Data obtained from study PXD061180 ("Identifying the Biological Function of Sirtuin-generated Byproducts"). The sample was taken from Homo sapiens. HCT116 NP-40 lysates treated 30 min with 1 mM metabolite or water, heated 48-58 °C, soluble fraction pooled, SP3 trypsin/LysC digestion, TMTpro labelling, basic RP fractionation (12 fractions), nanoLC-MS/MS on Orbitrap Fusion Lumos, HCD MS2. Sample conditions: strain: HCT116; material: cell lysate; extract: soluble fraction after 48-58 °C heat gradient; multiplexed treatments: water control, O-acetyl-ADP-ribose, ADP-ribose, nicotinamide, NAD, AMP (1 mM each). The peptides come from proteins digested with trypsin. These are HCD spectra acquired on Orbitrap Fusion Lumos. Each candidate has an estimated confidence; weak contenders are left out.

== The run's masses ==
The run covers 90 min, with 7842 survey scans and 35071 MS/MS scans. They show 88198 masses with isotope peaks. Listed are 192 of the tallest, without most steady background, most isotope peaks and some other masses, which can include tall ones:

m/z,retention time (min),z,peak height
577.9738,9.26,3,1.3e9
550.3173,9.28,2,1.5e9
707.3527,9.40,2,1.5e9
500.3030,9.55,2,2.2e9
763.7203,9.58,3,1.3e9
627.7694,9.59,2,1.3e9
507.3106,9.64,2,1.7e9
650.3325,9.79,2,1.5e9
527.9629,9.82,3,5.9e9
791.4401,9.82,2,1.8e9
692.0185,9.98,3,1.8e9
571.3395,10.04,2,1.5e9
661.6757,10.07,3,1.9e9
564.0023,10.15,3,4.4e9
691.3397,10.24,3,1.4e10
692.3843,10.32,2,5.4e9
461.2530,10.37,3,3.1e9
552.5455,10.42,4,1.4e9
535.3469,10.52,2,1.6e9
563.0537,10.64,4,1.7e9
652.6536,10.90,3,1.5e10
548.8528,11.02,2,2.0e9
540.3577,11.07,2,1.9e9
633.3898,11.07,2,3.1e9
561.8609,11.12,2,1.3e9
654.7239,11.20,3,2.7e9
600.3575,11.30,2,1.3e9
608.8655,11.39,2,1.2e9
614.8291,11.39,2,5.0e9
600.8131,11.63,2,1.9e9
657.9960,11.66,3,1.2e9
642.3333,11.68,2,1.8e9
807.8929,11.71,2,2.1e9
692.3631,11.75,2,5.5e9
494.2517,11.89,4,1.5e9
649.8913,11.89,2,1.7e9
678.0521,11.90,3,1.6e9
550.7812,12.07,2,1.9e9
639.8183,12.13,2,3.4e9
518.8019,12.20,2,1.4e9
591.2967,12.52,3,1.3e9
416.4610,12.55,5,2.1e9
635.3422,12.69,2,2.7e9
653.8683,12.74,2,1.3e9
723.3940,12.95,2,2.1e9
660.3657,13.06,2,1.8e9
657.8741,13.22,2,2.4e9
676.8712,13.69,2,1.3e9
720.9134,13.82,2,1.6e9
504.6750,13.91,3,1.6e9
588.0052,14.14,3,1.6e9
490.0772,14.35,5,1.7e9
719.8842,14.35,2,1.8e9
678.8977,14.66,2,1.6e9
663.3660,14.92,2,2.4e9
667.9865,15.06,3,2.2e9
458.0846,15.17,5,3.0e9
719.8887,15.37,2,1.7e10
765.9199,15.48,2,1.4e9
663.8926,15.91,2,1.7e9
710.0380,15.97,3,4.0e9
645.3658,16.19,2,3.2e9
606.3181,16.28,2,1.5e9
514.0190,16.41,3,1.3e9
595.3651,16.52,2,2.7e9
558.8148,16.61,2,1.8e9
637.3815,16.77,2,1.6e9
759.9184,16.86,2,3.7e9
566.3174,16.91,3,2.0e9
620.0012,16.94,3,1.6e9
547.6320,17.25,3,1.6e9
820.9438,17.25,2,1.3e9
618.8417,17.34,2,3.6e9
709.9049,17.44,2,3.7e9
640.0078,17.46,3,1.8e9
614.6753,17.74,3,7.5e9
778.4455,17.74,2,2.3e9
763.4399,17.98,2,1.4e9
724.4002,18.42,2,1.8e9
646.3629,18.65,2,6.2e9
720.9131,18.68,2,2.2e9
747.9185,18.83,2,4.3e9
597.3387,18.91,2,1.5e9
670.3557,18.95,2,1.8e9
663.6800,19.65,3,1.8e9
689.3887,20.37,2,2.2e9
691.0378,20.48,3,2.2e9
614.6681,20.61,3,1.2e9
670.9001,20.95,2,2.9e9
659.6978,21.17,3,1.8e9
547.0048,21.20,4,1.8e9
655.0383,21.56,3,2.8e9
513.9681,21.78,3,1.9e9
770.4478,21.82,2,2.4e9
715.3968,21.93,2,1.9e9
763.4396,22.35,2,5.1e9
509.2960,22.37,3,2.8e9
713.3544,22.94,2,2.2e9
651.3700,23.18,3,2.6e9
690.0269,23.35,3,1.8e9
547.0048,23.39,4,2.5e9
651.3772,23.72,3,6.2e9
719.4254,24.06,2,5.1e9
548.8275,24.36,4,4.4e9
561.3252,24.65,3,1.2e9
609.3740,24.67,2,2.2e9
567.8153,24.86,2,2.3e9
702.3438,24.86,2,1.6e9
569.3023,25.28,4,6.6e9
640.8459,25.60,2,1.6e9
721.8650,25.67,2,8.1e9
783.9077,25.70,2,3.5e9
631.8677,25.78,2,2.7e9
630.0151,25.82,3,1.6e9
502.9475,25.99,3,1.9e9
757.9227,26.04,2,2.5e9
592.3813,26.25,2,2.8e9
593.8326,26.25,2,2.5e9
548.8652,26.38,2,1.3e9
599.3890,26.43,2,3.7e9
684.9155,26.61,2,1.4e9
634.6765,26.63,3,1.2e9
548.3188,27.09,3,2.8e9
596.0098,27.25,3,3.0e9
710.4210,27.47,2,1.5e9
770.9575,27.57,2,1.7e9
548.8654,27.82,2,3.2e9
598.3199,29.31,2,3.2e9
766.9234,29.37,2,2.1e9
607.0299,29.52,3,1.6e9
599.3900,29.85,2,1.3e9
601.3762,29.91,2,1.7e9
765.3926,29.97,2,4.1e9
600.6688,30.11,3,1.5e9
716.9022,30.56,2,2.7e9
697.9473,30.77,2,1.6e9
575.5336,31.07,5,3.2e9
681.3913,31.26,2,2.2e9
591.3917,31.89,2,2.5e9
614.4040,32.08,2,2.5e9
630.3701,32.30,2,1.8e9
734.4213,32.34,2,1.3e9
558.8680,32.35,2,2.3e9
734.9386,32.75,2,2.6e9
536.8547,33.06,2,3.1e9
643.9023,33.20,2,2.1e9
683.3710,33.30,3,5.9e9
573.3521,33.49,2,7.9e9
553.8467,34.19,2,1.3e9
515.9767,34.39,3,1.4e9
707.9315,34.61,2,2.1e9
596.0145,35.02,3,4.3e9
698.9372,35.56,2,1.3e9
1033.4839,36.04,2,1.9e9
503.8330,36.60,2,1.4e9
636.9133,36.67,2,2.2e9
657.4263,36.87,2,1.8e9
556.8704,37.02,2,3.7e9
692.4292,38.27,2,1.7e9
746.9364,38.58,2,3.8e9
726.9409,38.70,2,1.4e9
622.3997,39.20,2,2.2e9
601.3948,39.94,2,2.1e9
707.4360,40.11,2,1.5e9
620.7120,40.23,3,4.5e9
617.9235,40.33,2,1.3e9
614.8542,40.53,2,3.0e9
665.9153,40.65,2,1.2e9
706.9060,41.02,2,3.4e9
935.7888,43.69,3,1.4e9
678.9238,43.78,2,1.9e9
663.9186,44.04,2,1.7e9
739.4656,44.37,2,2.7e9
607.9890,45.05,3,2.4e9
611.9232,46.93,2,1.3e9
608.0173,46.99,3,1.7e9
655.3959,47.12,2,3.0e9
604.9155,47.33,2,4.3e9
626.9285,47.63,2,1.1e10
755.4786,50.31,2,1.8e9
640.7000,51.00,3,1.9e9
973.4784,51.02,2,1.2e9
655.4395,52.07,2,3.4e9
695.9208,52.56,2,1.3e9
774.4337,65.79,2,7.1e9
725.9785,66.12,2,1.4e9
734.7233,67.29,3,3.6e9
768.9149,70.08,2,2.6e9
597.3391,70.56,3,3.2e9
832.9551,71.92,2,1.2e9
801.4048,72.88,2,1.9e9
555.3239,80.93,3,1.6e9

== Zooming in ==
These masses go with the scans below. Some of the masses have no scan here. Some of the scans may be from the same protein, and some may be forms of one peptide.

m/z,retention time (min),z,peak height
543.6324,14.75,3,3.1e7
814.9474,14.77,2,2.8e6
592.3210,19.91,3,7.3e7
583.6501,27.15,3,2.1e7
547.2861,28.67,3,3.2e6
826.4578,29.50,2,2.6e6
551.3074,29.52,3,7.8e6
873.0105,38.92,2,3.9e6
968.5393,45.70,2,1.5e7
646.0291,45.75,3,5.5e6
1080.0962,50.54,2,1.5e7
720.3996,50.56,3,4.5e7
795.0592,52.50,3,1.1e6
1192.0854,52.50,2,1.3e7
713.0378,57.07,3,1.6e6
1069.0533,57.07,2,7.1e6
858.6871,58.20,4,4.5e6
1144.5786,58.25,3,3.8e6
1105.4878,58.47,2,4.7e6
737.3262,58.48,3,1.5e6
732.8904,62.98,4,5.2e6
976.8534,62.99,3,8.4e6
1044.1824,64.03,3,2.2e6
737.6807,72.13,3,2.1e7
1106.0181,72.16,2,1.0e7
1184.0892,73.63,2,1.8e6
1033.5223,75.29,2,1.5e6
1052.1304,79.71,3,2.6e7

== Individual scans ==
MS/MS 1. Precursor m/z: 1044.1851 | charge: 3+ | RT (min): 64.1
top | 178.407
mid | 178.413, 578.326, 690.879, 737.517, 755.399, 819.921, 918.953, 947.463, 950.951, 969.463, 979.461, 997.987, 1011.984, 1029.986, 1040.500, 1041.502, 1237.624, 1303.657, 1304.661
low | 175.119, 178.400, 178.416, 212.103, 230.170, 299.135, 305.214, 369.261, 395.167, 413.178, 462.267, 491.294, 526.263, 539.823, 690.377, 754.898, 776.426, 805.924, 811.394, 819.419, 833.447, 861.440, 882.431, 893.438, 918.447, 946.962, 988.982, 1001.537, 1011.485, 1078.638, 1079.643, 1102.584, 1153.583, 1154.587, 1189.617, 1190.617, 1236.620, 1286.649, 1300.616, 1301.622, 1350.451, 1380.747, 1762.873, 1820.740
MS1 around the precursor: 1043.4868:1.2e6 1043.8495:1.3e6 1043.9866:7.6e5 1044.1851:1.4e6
What each peak is: 175.12 = y1 | 462.27 = y4 | 811.39 = y7 | 882.43 = y8 | 969.46 = y9 | 1040.50 = y10 | 1153.58 = y11 | 1300.62 = y12 | 491.29 = b1 | 578.33 = b2 | 776.43 = b4 | 833.45 = b5 | 1001.54 = b7 | 1102.58 = b8 | 1189.62 = b9 | 1303.66 = b10 | 1236.62 = y12-CH4SO | 299.14 = int(SNP) | 413.18 = int(SNPN) | 526.26 = int(PNSNI) | 305.21 = tag ion | 1041.50 = y10 isotope | 1154.59 = y11 isotope | 1190.62 = b9 isotope | 1237.62 = y12-CH4SO isotope | 1301.62 = y12 isotope | 1304.66 = b10 isotope
Top hit: [TMTpro]-WSPTGPATSNPNSNIM[Oxidation]LASASFDSTVR with an M+2 precursor
Confidence: high, 98%
Source protein: F-box-like/WD repeat-containing protein TBL1X (TBL1X, O60907)

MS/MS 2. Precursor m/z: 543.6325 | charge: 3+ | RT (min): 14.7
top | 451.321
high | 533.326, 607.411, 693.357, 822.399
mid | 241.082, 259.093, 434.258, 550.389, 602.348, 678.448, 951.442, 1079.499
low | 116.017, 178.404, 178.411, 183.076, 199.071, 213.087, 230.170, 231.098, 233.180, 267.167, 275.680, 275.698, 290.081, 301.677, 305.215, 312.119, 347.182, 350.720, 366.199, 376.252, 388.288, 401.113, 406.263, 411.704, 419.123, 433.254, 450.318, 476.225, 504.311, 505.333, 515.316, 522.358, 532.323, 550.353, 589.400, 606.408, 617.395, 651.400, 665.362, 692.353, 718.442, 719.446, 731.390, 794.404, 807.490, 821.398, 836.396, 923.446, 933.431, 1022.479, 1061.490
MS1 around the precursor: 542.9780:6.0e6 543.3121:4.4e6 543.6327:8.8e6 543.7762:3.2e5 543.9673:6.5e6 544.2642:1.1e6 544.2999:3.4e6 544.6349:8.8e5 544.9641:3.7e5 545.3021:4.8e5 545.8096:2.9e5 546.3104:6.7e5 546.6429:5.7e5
What each peak is: 451.32 = y1 | 550.39 = y2 | 275.70 = y2^2 | 607.41 = y3 | 678.45 = y4 | 807.49 = y5 | 434.26 = b1 | 533.33 = b2 | 693.36 = b3 | 822.40 = b4 | 951.44 = b5 | 1022.48 = b6 | 1079.50 = b7 | 589.40 = y3-H2O | 515.32 = b2-H2O | 933.43 = b5-H2O | 1061.49 = b7-H2O | 406.26 = a1 | 505.33 = a2 | 665.36 = a3 | 794.40 = a4 | 923.45 = a5 | 231.10 = int(EE-CO) | 241.08 = int(EE-H2O) | 259.09 = int(EE) | 290.08 = int(C[Carbamidomethyl]E) | 401.11 = int(C[Carbamidomethyl]EE-H2O) | 419.12 = int(C[Carbamidomethyl]EE) | 305.22 = tag ion
Top hit: [TMTpro]-EVC[Carbamidomethyl]EEAGVK[TMTpro]
Confidence: high, 99%
Source protein: Diphosphoinositol polyphosphate phosphohydrolase 1 (NUDT3, O95989)

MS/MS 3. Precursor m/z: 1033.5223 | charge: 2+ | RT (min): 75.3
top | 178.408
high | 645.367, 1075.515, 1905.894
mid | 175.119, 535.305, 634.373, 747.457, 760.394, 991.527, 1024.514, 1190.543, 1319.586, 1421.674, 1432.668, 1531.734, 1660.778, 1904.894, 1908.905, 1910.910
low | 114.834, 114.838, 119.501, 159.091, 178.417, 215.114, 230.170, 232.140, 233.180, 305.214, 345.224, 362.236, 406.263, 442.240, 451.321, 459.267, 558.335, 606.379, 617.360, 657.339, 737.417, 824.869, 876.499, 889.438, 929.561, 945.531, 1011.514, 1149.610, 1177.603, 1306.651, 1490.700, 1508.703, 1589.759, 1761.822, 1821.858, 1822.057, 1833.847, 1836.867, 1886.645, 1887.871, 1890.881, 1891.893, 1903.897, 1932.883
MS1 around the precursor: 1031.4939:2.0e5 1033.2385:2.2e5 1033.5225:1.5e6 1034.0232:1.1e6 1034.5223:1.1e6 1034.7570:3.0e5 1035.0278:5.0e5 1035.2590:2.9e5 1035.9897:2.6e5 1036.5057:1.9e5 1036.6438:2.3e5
What each peak is: 175.12 = y1 | 232.14 = y2 | 345.22 = y3 | 459.27 = y4 | 558.34 = y5 | 645.37 = y6 | 760.39 = y7 | 889.44 = y8 | 1075.52 = y9 | 1190.54 = y10 | 1319.59 = y11 | 1432.67 = y12 | 1531.73 = y13 | 1660.78 = y14 | 406.26 = b1 | 535.31 = b2 | 634.37 = b3 | 747.46 = b4 | 876.50 = b5 | 991.53 = b6 | 1177.60 = b7 | 1306.65 = b8 | 1421.67 = b9 | 1508.70 = b10 | 215.11 = y2-NH3 | 442.24 = y4-NH3 | 1490.70 = b10-H2O | 1589.76 = b11-H2O | 606.38 = a3 | 1149.61 = a7 | 1024.51 = prec-H2O^2 | 159.09 = immonium W | 305.21 = tag ion
Top hit: [TMTpro]-TEVLEDWEDSVNIGR
Confidence: high, 99%
Source protein: Diphosphoinositol polyphosphate phosphohydrolase 1 (NUDT3, O95989)

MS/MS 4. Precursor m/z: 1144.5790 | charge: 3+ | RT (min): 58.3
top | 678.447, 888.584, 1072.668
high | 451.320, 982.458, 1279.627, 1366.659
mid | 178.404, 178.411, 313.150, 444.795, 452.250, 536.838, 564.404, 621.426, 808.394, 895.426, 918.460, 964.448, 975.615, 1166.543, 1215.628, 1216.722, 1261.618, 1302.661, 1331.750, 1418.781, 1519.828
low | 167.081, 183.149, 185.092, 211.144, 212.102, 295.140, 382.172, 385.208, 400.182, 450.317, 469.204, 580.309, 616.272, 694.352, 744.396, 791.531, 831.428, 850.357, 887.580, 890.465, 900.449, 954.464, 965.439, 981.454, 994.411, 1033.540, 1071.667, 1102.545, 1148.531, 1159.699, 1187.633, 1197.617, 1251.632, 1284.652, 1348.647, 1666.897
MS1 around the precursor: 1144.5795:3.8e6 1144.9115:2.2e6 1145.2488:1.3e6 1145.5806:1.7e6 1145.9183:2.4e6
What each peak is: 451.32 = y1 | 564.40 = y2 | 621.43 = y3 | 678.45 = y4 | 791.53 = y5 | 888.58 = y6 | 444.80 = y6^2 | 975.62 = y7 | 1072.67 = y8 | 536.84 = y8^2 | 1159.70 = y9 | 1216.72 = y10 | 1331.75 = y11 | 1418.78 = y12 | 1519.83 = y13 | 1666.90 = y14 | 1033.54 = y18^2 | 452.25 = b1 | 580.31 = b2 | 694.35 = b3 | 808.39 = b4 | 895.43 = b5 | 982.46 = b6 | 1166.54 = b8 | 1279.63 = b9 | 1366.66 = b10 | 744.40 = b4-CH4SO | 831.43 = b5-CH4SO | 918.46 = b6-CH4SO | 964.45 = b6-H2O | 965.44 = b6-NH3 | 1102.55 = b8-CH4SO | 1148.53 = b8-H2O | 1215.63 = b9-CH4SO | 1261.62 = b9-H2O | 1302.66 = b10-CH4SO | 1348.65 = b10-H2O | 954.46 = a6 | 1251.63 = a9 | 167.08 = int(SP-H2O) | 183.15 = int(PL-CO) | 185.09 = int(SP) | 211.14 = int(PL) | 212.10 = int(PN) | 295.14 = int(PNT-H2O) | 313.15 = int(PNT) | 385.21 = int(SPSI) | 400.18 = int(SPNT)
Top hit: [TMTpro]-M[Oxidation]QNNSSPSISPNTSFTSDGSPSPLGGIK[TMTpro]
Confidence: high, 99%
Source protein: 5'-3' exoribonuclease 2 (XRN2, Q9H0D6)

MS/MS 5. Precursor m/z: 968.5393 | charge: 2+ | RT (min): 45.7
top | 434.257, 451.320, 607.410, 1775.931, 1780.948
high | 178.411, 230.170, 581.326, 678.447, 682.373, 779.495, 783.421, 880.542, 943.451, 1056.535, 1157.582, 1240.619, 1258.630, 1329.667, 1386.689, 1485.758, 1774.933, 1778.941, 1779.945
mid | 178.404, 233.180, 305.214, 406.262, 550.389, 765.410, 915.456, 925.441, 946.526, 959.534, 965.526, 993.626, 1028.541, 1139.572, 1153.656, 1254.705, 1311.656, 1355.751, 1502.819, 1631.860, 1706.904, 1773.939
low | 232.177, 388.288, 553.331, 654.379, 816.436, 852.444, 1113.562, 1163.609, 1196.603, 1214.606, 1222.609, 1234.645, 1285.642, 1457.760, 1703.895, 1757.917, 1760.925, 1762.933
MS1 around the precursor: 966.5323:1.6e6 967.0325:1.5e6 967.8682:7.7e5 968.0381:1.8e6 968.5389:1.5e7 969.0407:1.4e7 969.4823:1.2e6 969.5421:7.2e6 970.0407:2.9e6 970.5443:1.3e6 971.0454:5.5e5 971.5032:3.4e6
What each peak is: 451.32 = y1 | 550.39 = y2 | 607.41 = y3 | 678.45 = y4 | 779.50 = y5 | 880.54 = y6 | 993.63 = y7 | 1153.66 = y8 | 1254.71 = y9 | 1355.75 = y10 | 1502.82 = y11 | 434.26 = b1 | 581.33 = b2 | 682.37 = b3 | 783.42 = b4 | 943.45 = b5 | 1056.54 = b6 | 1157.58 = b7 | 1258.63 = b8 | 1329.67 = b9 | 1386.69 = b10 | 1485.76 = b11 | 765.41 = b4-H2O | 925.44 = b5-H2O | 1139.57 = b7-H2O | 1240.62 = b8-H2O | 1311.66 = b9-H2O | 406.26 = a1 | 553.33 = a2 | 654.38 = a3 | 915.46 = a5 | 1028.54 = a6 | 1457.76 = a11 | 959.53 = prec-H2O^2 | 305.21 = tag ion
Top hit: [TMTpro]-EFTTC[Carbamidomethyl]LTTAGVK[TMTpro]
Confidence: high, 99%
Source protein: Protein FAM114A2 (FAM114A2, Q9NRY5)

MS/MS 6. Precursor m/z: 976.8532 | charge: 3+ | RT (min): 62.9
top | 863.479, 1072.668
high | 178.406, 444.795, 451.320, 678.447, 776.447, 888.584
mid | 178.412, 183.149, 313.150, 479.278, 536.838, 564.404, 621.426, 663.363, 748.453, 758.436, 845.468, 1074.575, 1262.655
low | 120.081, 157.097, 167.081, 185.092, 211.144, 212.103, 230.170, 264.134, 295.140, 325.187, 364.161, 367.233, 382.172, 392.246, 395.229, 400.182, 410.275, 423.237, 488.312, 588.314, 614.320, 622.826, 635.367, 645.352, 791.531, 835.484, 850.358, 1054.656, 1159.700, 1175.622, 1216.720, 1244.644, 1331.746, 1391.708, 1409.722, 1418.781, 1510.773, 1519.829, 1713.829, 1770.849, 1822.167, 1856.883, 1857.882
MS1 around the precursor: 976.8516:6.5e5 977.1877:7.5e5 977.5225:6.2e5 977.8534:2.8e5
Relative to scan 4, this peptide measures about 503.18 Da lighter. The peaks in common include that scan's y6^2, y8, y8^2, y9, y10, y11, y12 and y13. Moved by the same mass: scan 4's b5 to 392.25 (b1 here), b6 to 479.28 (b2 here), b8 to 663.36 (b4 here), b9 to 776.45 (b5 here), b10 to 863.48 (b6 here).
What each peak is: 451.32 = y1 | 564.40 = y2 | 621.43 = y3 | 678.45 = y4 | 791.53 = y5 | 888.58 = y6 | 444.80 = y6^2 | 488.31 = y7^2 | 1072.67 = y8 | 536.84 = y8^2 | 1159.70 = y9 | 1216.72 = y10 | 1331.75 = y11 | 1418.78 = y12 | 1519.83 = y13 | 392.25 = b1 | 479.28 = b2 | 663.36 = b4 | 776.45 = b5 | 863.48 = b6 | 1074.58 = b8 | 1175.62 = b9 | 1262.66 = b10 | 1409.72 = b11 | 1510.77 = b12 | 1856.88 = b16 | 1054.66 = y8-H2O | 645.35 = b4-H2O | 758.44 = b5-H2O | 845.47 = b6-H2O | 1244.64 = b10-H2O | 1391.71 = b11-H2O | 635.37 = a4 | 748.45 = a5 | 835.48 = a6 | 157.10 = int(SP-CO) | 167.08 = int(SP-H2O) | 183.15 = int(PL-CO) | 185.09 = int(SP) | 211.14 = int(PL) | 212.10 = int(PN) | 295.14 = int(PNT-H2O) | 313.15 = int(PNT) | 325.19 = int(PLGG) | 395.23 = int(PSPL) | 400.18 = int(SPNT) | 120.08 = immonium F | 1857.88 = b16 isotope
Top hit: [TMTpro]-SSPSISPNTSFTSDGSPSPLGGIK[TMTpro]
Confidence: high, 99%
Source protein: 5'-3' exoribonuclease 2 (XRN2, Q9H0D6)

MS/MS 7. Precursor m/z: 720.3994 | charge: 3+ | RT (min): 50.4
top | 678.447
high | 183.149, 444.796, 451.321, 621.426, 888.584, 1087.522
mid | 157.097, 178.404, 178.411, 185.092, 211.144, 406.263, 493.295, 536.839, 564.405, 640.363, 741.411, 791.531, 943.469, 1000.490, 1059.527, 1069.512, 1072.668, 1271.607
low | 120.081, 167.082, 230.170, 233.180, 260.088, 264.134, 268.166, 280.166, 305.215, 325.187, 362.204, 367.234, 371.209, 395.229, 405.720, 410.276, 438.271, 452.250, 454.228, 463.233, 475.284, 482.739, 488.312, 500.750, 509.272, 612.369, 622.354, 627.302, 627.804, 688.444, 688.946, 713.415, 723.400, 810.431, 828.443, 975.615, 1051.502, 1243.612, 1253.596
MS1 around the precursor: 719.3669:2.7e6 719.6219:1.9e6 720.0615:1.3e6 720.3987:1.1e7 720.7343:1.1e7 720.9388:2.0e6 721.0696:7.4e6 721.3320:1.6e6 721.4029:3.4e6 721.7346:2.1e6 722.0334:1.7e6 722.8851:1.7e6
Relative to scan 6, this peptide measures about 769.36 Da lighter. The peaks in common include that scan's y3, y4, y5, y6, y6^2, y7^2, y8 and y8^2. Moved by the same mass: that scan's b9 to 406.26 (b1 here), b10 to 493.30 (b2 here), b11 to 640.36 (b3 here), b12 to 741.41 (b4 here), b16 to 1087.52 (b8 here).
What each peak is: 451.32 = y1 | 564.41 = y2 | 621.43 = y3 | 678.45 = y4 | 791.53 = y5 | 888.58 = y6 | 444.80 = y6^2 | 975.62 = y7 | 488.31 = y7^2 | 1072.67 = y8 | 536.84 = y8^2 | 406.26 = b1 | 493.30 = b2 | 640.36 = b3 | 741.41 = b4 | 828.44 = b5 | 943.47 = b6 | 1000.49 = b7 | 1087.52 = b8 | 1271.61 = b10 | 475.28 = b2-H2O | 622.35 = b3-H2O | 723.40 = b4-H2O | 810.43 = b5-H2O | 1069.51 = b8-H2O | 1253.60 = b10-H2O | 612.37 = a3 | 713.42 = a4 | 1059.53 = a8 | 1243.61 = a10 | 157.10 = int(SP-CO) | 167.08 = int(SP-H2O) | 183.15 = int(PL-CO) | 185.09 = int(SP) | 211.14 = int(PL) | 260.09 = int(SDG) | 268.17 = int(PLG) | 325.19 = int(PLGG) | 395.23 = int(PSPL) | 438.27 = int(PLGGI) | 452.25 = int(PSPLG) | 509.27 = int(PSPLGG) | 120.08 = immonium F | 305.22 = tag ion
Top hit: [TMTpro]-TSFTSDGSPSPLGGIK[TMTpro]
Confidence: high, 99%
Source protein: 5'-3' exoribonuclease 2 (XRN2, Q9H0D6)

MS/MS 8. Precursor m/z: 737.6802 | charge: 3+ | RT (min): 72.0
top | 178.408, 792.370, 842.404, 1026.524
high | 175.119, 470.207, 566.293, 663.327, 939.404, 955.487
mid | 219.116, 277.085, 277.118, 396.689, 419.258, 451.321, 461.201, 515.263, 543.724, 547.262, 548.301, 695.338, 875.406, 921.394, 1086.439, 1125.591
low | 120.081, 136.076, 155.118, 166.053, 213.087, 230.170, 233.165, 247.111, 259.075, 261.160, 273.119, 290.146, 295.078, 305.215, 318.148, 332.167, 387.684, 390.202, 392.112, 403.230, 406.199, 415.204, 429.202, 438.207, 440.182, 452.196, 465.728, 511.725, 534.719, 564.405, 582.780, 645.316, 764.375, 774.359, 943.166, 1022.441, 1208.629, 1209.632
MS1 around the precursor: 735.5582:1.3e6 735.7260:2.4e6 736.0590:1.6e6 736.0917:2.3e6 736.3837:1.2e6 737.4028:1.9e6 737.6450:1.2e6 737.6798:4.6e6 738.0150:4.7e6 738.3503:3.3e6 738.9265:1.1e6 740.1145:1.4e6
What each peak is: 175.12 = y1 | 290.15 = y2 | 403.23 = y3 | 566.29 = y4 | 695.34 = y5 | 842.40 = y6 | 955.49 = y7 | 1026.52 = y8 | 1125.59 = y9 | 419.26 = b1 | 548.30 = b2 | 663.33 = b3 | 792.37 = b4 | 939.40 = b5 | 1086.44 = b6 | 273.12 = y2-NH3 | 1208.63 = y10-CH4SO | 645.32 = b3-H2O | 774.36 = b4-H2O | 875.41 = b5-CH4SO | 921.39 = b5-H2O | 1022.44 = b6-CH4SO | 764.38 = a4 | 219.12 = int(M[Oxidation]V-CO) | 233.17 = int(IF-CO) | 247.11 = int(M[Oxidation]V) | 259.08 = int(EM[Oxidation]-H2O) | 261.16 = int(IF) | 277.09 = int(EM[Oxidation]) | 277.12 = int(FE) | 295.08 = int(M[Oxidation]M[Oxidation]) | 318.15 = int(M[Oxidation]VA) | 390.20 = int(IFE) | 392.11 = int(DEM[Oxidation]) | 406.20 = int(EYI) | 440.18 = int(FEY) | 120.08 = immonium F | 136.08 = immonium Y | 305.22 = tag ion | 1209.63 = y10-CH4SO isotope
Top hit: [TMTpro]-NEDEM[Oxidation]M[Oxidation]VAIFEYIDR
Confidence: high, 99%
Source protein: 5'-3' exoribonuclease 2 (XRN2, Q9H0D6)

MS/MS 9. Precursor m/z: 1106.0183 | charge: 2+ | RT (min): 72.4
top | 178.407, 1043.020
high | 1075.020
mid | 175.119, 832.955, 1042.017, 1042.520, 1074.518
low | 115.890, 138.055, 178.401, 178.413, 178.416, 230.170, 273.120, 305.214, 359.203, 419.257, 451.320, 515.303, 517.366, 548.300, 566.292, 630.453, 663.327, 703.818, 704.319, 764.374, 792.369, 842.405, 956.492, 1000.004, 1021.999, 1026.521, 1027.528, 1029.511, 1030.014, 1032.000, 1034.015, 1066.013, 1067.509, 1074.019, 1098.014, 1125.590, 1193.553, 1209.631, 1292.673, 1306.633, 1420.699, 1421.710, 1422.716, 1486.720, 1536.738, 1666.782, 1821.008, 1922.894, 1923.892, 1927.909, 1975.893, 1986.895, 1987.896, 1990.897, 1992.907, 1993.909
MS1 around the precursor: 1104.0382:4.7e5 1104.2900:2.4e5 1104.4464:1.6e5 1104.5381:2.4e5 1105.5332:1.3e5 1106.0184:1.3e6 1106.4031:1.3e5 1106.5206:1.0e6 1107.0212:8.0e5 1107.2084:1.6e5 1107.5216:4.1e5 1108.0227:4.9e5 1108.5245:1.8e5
The same neutral mass as scan 8, at another charge and at about the same time. The peaks in common include that scan's b2, b3, b4, y1, y4, y6, y8 and y9.
What each peak is: 175.12 = y1 | 566.29 = y4 | 842.41 = y6 | 1026.52 = y8 | 1125.59 = y9 | 419.26 = b1 | 548.30 = b2 | 663.33 = b3 | 792.37 = b4 | 273.12 = y2-NH3 | 764.37 = a4 | 1074.02 = prec-CH4SO^2 | 305.21 = tag ion | 1027.53 = y8 isotope
Top hit: [TMTpro]-NEDEM[Oxidation]M[Oxidation]VAIFEYIDR
Confidence: fairly high, 90%
Source protein: 5'-3' exoribonuclease 2 (XRN2, Q9H0D6)

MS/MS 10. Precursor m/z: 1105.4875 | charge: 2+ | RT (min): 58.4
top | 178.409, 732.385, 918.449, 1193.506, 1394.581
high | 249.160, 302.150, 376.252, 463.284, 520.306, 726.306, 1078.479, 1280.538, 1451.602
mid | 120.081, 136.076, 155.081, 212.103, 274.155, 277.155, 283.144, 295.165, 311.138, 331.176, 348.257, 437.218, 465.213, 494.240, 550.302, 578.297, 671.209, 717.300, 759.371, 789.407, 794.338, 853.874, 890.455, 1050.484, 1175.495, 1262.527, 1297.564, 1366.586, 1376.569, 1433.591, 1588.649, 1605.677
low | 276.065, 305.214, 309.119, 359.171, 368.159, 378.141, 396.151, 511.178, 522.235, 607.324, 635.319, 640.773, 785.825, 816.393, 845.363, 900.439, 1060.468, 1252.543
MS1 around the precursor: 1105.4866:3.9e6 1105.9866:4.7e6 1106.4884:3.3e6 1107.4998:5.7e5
What each peak is: 295.17 = y2 | 759.37 = y6 | 816.39 = y7 | 376.25 = b1 | 463.28 = b2 | 520.31 = b3 | 732.39 = b5 | 789.41 = b6 | 918.45 = b7 | 1078.48 = b8 | 1193.51 = b9 | 1280.54 = b10 | 1394.58 = b11 | 1451.60 = b12 | 1605.68 = b14 | 277.16 = y2-H2O | 900.44 = b7-H2O | 1060.47 = b8-H2O | 1175.50 = b9-H2O | 1262.53 = b10-H2O | 1376.57 = b11-H2O | 1433.59 = b12-H2O | 1588.65 = b14-NH3 | 348.26 = a1 | 890.46 = a7 | 1050.48 = a8 | 1252.54 = a10 | 1366.59 = a11 | 155.08 = int(GP) | 212.10 = int(GPG) | 276.07 = int(C[Carbamidomethyl]D) | 283.14 = int(FY-CO) | 302.15 = int(PGF) | 311.14 = int(FY) | 359.17 = int(GPGF) | 368.16 = int(GFY) | 465.21 = int(PGFY) | 578.30 = int(PGFYL) | 120.08 = immonium F | 136.08 = immonium Y | 305.21 = tag ion
Top hit: [TMTpro]-ASGPDGEC[Carbamidomethyl]DSNGPGFYLY
Confidence: high, 99%
Source protein: Kanadaptin (SLC4A1AP, Q9BWU0)

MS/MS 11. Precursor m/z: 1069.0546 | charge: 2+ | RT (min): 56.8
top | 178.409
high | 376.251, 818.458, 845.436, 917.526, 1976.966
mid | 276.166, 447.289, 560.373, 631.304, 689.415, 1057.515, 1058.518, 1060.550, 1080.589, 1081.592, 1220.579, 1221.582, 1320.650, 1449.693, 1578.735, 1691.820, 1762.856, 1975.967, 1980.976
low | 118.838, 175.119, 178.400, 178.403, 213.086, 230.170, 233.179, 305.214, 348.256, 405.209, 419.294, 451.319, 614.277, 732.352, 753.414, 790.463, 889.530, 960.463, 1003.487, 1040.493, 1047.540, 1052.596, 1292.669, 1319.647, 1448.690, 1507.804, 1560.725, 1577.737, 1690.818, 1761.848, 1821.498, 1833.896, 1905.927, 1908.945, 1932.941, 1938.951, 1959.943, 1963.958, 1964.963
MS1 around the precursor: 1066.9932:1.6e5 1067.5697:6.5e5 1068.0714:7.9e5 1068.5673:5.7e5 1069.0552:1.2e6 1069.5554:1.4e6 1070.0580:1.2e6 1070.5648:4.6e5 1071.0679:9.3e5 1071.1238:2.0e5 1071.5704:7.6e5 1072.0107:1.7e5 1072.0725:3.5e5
What each peak is: 175.12 = y1 | 276.17 = y2 | 405.21 = y3 | 631.30 = y5 | 732.35 = y6 | 845.44 = y7 | 960.46 = y8 | 1057.52 = y9 | 1220.58 = y10 | 1319.65 = y11 | 1448.69 = y12 | 1577.74 = y13 | 1690.82 = y14 | 1761.85 = y15 | 376.25 = b1 | 447.29 = b2 | 560.37 = b3 | 689.42 = b4 | 818.46 = b5 | 917.53 = b6 | 1080.59 = b7 | 1292.67 = b9 | 614.28 = y5-NH3 | 1040.49 = y9-NH3 | 348.26 = a1 | 419.29 = a2 | 790.46 = a5 | 889.53 = a6 | 1052.60 = a7 | 213.09 = int(PD) | 305.21 = tag ion | 1058.52 = y9 isotope | 1081.59 = b7 isotope | 1221.58 = y10 isotope | 1320.65 = y11 isotope
Top hit: [TMTpro]-AALEEVYPDLTPEETR
Confidence: high, 99%
Source protein: 5'-3' exoribonuclease 2 (XRN2, Q9H0D6)

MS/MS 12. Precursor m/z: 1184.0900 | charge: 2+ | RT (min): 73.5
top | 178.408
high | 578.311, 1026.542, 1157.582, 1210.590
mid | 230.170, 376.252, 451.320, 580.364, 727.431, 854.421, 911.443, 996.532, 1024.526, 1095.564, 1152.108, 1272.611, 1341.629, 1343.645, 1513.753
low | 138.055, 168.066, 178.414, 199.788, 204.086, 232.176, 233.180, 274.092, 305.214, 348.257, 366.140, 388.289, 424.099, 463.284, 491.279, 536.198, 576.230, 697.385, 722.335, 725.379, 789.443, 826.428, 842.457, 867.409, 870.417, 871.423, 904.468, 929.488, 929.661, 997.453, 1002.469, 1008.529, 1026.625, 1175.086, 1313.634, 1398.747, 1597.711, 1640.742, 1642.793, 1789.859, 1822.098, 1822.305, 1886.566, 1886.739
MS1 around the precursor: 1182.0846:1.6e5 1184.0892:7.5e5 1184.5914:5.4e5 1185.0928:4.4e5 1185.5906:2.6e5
What each peak is: 451.32 = y1 | 580.36 = y2 | 727.43 = y3 | 842.46 = y4 | 929.49 = y5 | 1026.54 = y6 | 1157.58 = y7 | 1272.61 = y8 | 1343.65 = y9 | 1513.75 = y11 | 1642.79 = y12 | 1789.86 = y13 | 376.25 = b1 | 463.28 = b2 | 578.31 = b3 | 725.38 = b4 | 854.42 = b5 | 911.44 = b6 | 1024.53 = b7 | 1095.56 = b8 | 1210.59 = b9 | 1341.63 = b10 | 1640.74 = b13 | 1008.53 = y6-H2O | 348.26 = a1 | 697.39 = a4 | 826.43 = a5 | 996.53 = a7 | 1313.63 = a10 | 1175.09 = prec-H2O^2 | 576.23 = int(PSDFE) | 305.21 = tag ion
Top hit: [TMTpro]-ASDFEGIADMPSDFEK[TMTpro]
Confidence: high, 99%
Source protein: 5'-3' exoribonuclease 2 (XRN2, Q9H0D6)

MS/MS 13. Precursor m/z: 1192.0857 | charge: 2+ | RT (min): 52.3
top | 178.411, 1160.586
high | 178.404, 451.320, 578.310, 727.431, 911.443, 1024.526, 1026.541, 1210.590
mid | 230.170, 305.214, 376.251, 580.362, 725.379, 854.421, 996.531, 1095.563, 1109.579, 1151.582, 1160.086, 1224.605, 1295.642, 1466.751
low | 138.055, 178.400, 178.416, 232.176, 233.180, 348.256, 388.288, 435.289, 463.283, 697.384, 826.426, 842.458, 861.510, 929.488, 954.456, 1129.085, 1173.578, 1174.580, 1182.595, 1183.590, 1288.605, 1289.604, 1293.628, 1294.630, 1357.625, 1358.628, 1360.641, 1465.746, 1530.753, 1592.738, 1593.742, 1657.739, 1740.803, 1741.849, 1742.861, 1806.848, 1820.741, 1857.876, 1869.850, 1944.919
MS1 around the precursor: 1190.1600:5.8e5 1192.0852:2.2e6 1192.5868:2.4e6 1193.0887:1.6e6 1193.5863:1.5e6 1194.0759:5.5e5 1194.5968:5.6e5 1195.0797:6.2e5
Against scan 12, this peptide measures about 15.99 Da heavier. Recurring here: scan 12's b8, b9, y1, y2, y3, y4, y5 and y6. Moved by the same mass: scan 12's b10 to 1357.63, y7 to 1173.58, y8 to 1288.61.
What each peak is: 451.32 = y1 | 580.36 = y2 | 727.43 = y3 | 842.46 = y4 | 929.49 = y5 | 1026.54 = y6 | 1173.58 = y7 | 1288.61 = y8 | 376.25 = b1 | 463.28 = b2 | 578.31 = b3 | 725.38 = b4 | 854.42 = b5 | 911.44 = b6 | 1024.53 = b7 | 1095.56 = b8 | 1210.59 = b9 | 1357.63 = b10 | 1109.58 = y7-CH4SO | 1224.61 = y8-CH4SO | 1295.64 = y9-CH4SO | 1465.75 = y11-CH4SO | 1741.85 = y13-CH4SO | 1293.63 = b10-CH4SO | 1592.74 = b13-CH4SO | 348.26 = a1 | 435.29 = a2 | 697.38 = a4 | 826.43 = a5 | 996.53 = a7 | 1182.60 = a9 | 1160.09 = prec-CH4SO^2 | 305.21 = tag ion | 1174.58 = y7 isotope | 1289.60 = y8 isotope | 1294.63 = b10-CH4SO isotope | 1358.63 = b10 isotope | 1466.75 = y11-CH4SO isotope | 1593.74 = b13-CH4SO isotope
Top hit: [TMTpro]-ASDFEGIADM[Oxidation]PSDFEK[TMTpro]
Confidence: high, 99%
Source protein: 5'-3' exoribonuclease 2 (XRN2, Q9H0D6)

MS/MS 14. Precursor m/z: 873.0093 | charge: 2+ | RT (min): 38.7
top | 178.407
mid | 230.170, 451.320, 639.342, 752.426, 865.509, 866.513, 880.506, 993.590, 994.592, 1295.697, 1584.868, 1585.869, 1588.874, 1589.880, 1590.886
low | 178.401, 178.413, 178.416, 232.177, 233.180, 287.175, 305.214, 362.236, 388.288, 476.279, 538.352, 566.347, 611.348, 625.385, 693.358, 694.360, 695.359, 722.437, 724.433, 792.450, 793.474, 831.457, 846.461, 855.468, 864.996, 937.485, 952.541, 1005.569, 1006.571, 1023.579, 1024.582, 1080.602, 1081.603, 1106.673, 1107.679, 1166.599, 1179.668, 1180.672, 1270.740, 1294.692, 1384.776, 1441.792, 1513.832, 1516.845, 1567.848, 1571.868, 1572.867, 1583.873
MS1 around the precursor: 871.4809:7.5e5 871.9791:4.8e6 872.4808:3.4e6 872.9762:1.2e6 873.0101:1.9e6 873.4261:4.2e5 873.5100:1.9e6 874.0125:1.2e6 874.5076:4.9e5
What each peak is: 451.32 = y1 | 566.35 = y2 | 722.44 = y4 | 793.47 = y5 | 880.51 = y6 | 993.59 = y7 | 1106.67 = y8 | 362.24 = b1 | 476.28 = b2 | 639.34 = b3 | 752.43 = b4 | 865.51 = b5 | 952.54 = b6 | 1023.58 = b7 | 1080.60 = b8 | 1179.67 = b9 | 1294.69 = b10 | 1005.57 = b7-H2O | 611.35 = a3 | 724.43 = a4 | 305.21 = tag ion | 994.59 = y7 isotope | 1024.58 = b7 isotope
Top hit: [TMTpro]-GNYILSAGVDK[TMTpro]
Confidence: high, 99%
Source protein: F-box-like/WD repeat-containing protein TBL1X (TBL1X, O60907)

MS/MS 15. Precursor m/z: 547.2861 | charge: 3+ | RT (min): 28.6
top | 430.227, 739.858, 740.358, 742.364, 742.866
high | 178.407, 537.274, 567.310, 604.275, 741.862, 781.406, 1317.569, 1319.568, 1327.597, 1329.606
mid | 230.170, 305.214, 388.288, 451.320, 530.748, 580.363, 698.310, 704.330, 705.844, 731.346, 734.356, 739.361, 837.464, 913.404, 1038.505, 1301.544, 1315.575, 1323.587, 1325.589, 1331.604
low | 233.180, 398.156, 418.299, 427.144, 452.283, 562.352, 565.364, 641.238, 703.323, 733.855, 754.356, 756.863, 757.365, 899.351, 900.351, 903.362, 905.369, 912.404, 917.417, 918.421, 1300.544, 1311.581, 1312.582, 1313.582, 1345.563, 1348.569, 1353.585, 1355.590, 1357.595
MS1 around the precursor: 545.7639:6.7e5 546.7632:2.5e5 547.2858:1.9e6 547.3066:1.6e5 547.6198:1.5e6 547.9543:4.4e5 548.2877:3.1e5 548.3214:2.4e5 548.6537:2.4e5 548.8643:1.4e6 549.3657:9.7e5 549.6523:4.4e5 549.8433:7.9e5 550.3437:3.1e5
What each peak is: 451.32 = y1 | 580.36 = y2 | 430.23 = y5^2 | 537.27 = y7^2 | 452.28 = b1 | 567.31 = b2 | 781.41 = b4 | 562.35 = y2-H2O | 305.21 = tag ion
Top hit: [TMTpro]-FDVDAADEK[TMTpro] and a sodium ion in place of a proton (+21.982 Da), position not fixed by the fragments
Confidence: fairly high, 90%
Source protein: 5'-3' exoribonuclease 2 (XRN2, Q9H0D6)

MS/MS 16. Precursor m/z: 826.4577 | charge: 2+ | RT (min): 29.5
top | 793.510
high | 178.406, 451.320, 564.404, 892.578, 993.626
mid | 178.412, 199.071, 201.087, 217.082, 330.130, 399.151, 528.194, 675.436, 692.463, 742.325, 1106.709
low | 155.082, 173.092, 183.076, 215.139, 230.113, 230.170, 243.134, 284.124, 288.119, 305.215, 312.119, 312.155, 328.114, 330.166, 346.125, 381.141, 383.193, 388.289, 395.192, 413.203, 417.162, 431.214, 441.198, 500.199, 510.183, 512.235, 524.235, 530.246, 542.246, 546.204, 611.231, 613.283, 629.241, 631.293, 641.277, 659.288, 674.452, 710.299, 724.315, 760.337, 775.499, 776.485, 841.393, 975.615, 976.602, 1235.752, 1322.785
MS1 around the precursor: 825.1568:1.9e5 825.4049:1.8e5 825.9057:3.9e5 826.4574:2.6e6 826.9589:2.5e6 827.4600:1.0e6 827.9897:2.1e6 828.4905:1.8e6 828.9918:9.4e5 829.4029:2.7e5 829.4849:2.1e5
What each peak is: 451.32 = y1 | 564.40 = y2 | 692.46 = y3 | 793.51 = y4 | 892.58 = y5 | 993.63 = y6 | 1106.71 = y7 | 1235.75 = y8 | 1322.79 = y9 | 201.09 = b2 | 330.13 = b3 | 417.16 = b4 | 546.20 = b5 | 659.29 = b6 | 760.34 = b7 | 674.45 = y3-H2O | 675.44 = y3-NH3 | 775.50 = y4-H2O | 776.49 = y4-NH3 | 975.62 = y6-H2O | 976.60 = y6-NH3 | 183.08 = b2-H2O | 312.12 = b3-H2O | 399.15 = b4-H2O | 528.19 = b5-H2O | 641.28 = b6-H2O | 742.33 = b7-H2O | 841.39 = b8-H2O | 173.09 = a2 | 631.29 = a6 | 199.07 = int(ES-H2O) | 215.14 = int(LT) | 217.08 = int(ES) | 230.11 = int(TQ) | 243.13 = int(EL) | 288.12 = int(AES) | 312.16 = int(SEL-H2O) | 328.11 = int(ESE-H2O) | 330.17 = int(SEL) | 346.13 = int(ESE) | 431.21 = int(SELT) | 305.22 = tag ion
Top hit: EAESELTVTQLK[TMTpro]
Confidence: high, 99%
Source protein: Kanadaptin (SLC4A1AP, Q9BWU0)

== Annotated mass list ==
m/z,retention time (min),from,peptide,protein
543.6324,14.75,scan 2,[TMTpro]-EVC[Carbamidomethyl]EEAGVK[TMTpro],NUDT3
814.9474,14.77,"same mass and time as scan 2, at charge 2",[TMTpro]-EVC[Carbamidomethyl]EEAGVK[TMTpro],NUDT3
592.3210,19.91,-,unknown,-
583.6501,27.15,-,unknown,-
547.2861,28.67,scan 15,"[TMTpro]-FDVDAADEK[TMTpro] and a sodium ion in place of a proton (+21.982 Da), position not fixed by the fragments",XRN2
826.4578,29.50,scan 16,EAESELTVTQLK[TMTpro],SLC4A1AP
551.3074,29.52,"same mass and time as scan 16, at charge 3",EAESELTVTQLK[TMTpro],SLC4A1AP
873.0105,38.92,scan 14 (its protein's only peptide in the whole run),[TMTpro]-GNYILSAGVDK[TMTpro],TBL1X (rests on one peptide)
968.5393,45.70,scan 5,[TMTpro]-EFTTC[Carbamidomethyl]LTTAGVK[TMTpro],FAM114A2
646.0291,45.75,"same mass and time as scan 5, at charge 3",[TMTpro]-EFTTC[Carbamidomethyl]LTTAGVK[TMTpro],FAM114A2
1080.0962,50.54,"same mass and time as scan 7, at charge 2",[TMTpro]-TSFTSDGSPSPLGGIK[TMTpro],XRN2
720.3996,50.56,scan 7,[TMTpro]-TSFTSDGSPSPLGGIK[TMTpro],XRN2
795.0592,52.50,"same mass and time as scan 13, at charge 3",[TMTpro]-ASDFEGIADM[Oxidation]PSDFEK[TMTpro],XRN2
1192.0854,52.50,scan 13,[TMTpro]-ASDFEGIADM[Oxidation]PSDFEK[TMTpro],XRN2
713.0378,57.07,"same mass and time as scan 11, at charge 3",[TMTpro]-AALEEVYPDLTPEETR,XRN2
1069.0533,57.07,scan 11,[TMTpro]-AALEEVYPDLTPEETR,XRN2
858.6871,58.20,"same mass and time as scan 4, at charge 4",[TMTpro]-M[Oxidation]QNNSSPSISPNTSFTSDGSPSPLGGIK[TMTpro],XRN2
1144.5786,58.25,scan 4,[TMTpro]-M[Oxidation]QNNSSPSISPNTSFTSDGSPSPLGGIK[TMTpro],XRN2
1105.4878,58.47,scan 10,[TMTpro]-ASGPDGEC[Carbamidomethyl]DSNGPGFYLY,SLC4A1AP
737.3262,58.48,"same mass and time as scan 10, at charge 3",[TMTpro]-ASGPDGEC[Carbamidomethyl]DSNGPGFYLY,SLC4A1AP
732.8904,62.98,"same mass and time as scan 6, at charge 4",[TMTpro]-SSPSISPNTSFTSDGSPSPLGGIK[TMTpro],XRN2
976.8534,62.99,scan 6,[TMTpro]-SSPSISPNTSFTSDGSPSPLGGIK[TMTpro],XRN2
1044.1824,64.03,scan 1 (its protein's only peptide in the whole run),[TMTpro]-WSPTGPATSNPNSNIM[Oxidation]LASASFDSTVR with an M+2 precursor,TBL1X (rests on one peptide)
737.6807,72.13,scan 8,[TMTpro]-NEDEM[Oxidation]M[Oxidation]VAIFEYIDR,XRN2
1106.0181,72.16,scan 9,[TMTpro]-NEDEM[Oxidation]M[Oxidation]VAIFEYIDR,XRN2
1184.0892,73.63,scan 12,[TMTpro]-ASDFEGIADMPSDFEK[TMTpro],XRN2
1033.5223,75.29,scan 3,[TMTpro]-TEVLEDWEDSVNIGR,NUDT3
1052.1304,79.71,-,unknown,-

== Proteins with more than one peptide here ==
- Scans 1 and 14: 2 peptides of F-box-like/WD repeat-containing protein TBL1X (TBL1X, O60907). These scans cover residues 341-351 and 462-488 of its 577 residues.
- Scans 2 and 3: 2 peptides of Diphosphoinositol polyphosphate phosphohydrolase 1 (NUDT3, O95989). These scans cover residues 66-74 and 101-115 of its 172 residues.
- Scans 4, 6, 7, 8, 9, 11, 12, 13 and 15: 7 peptides of 5'-3' exoribonuclease 2 (XRN2, Q9H0D6). These scans cover residues 73-87, 466-493, 525-533, 572-587 and 660-675 of its 950 residues.
- Scans 10 and 16: 2 peptides of Kanadaptin (SLC4A1AP, Q9BWU0). These scans cover residues 163-180 and 228-239 of its 742 residues.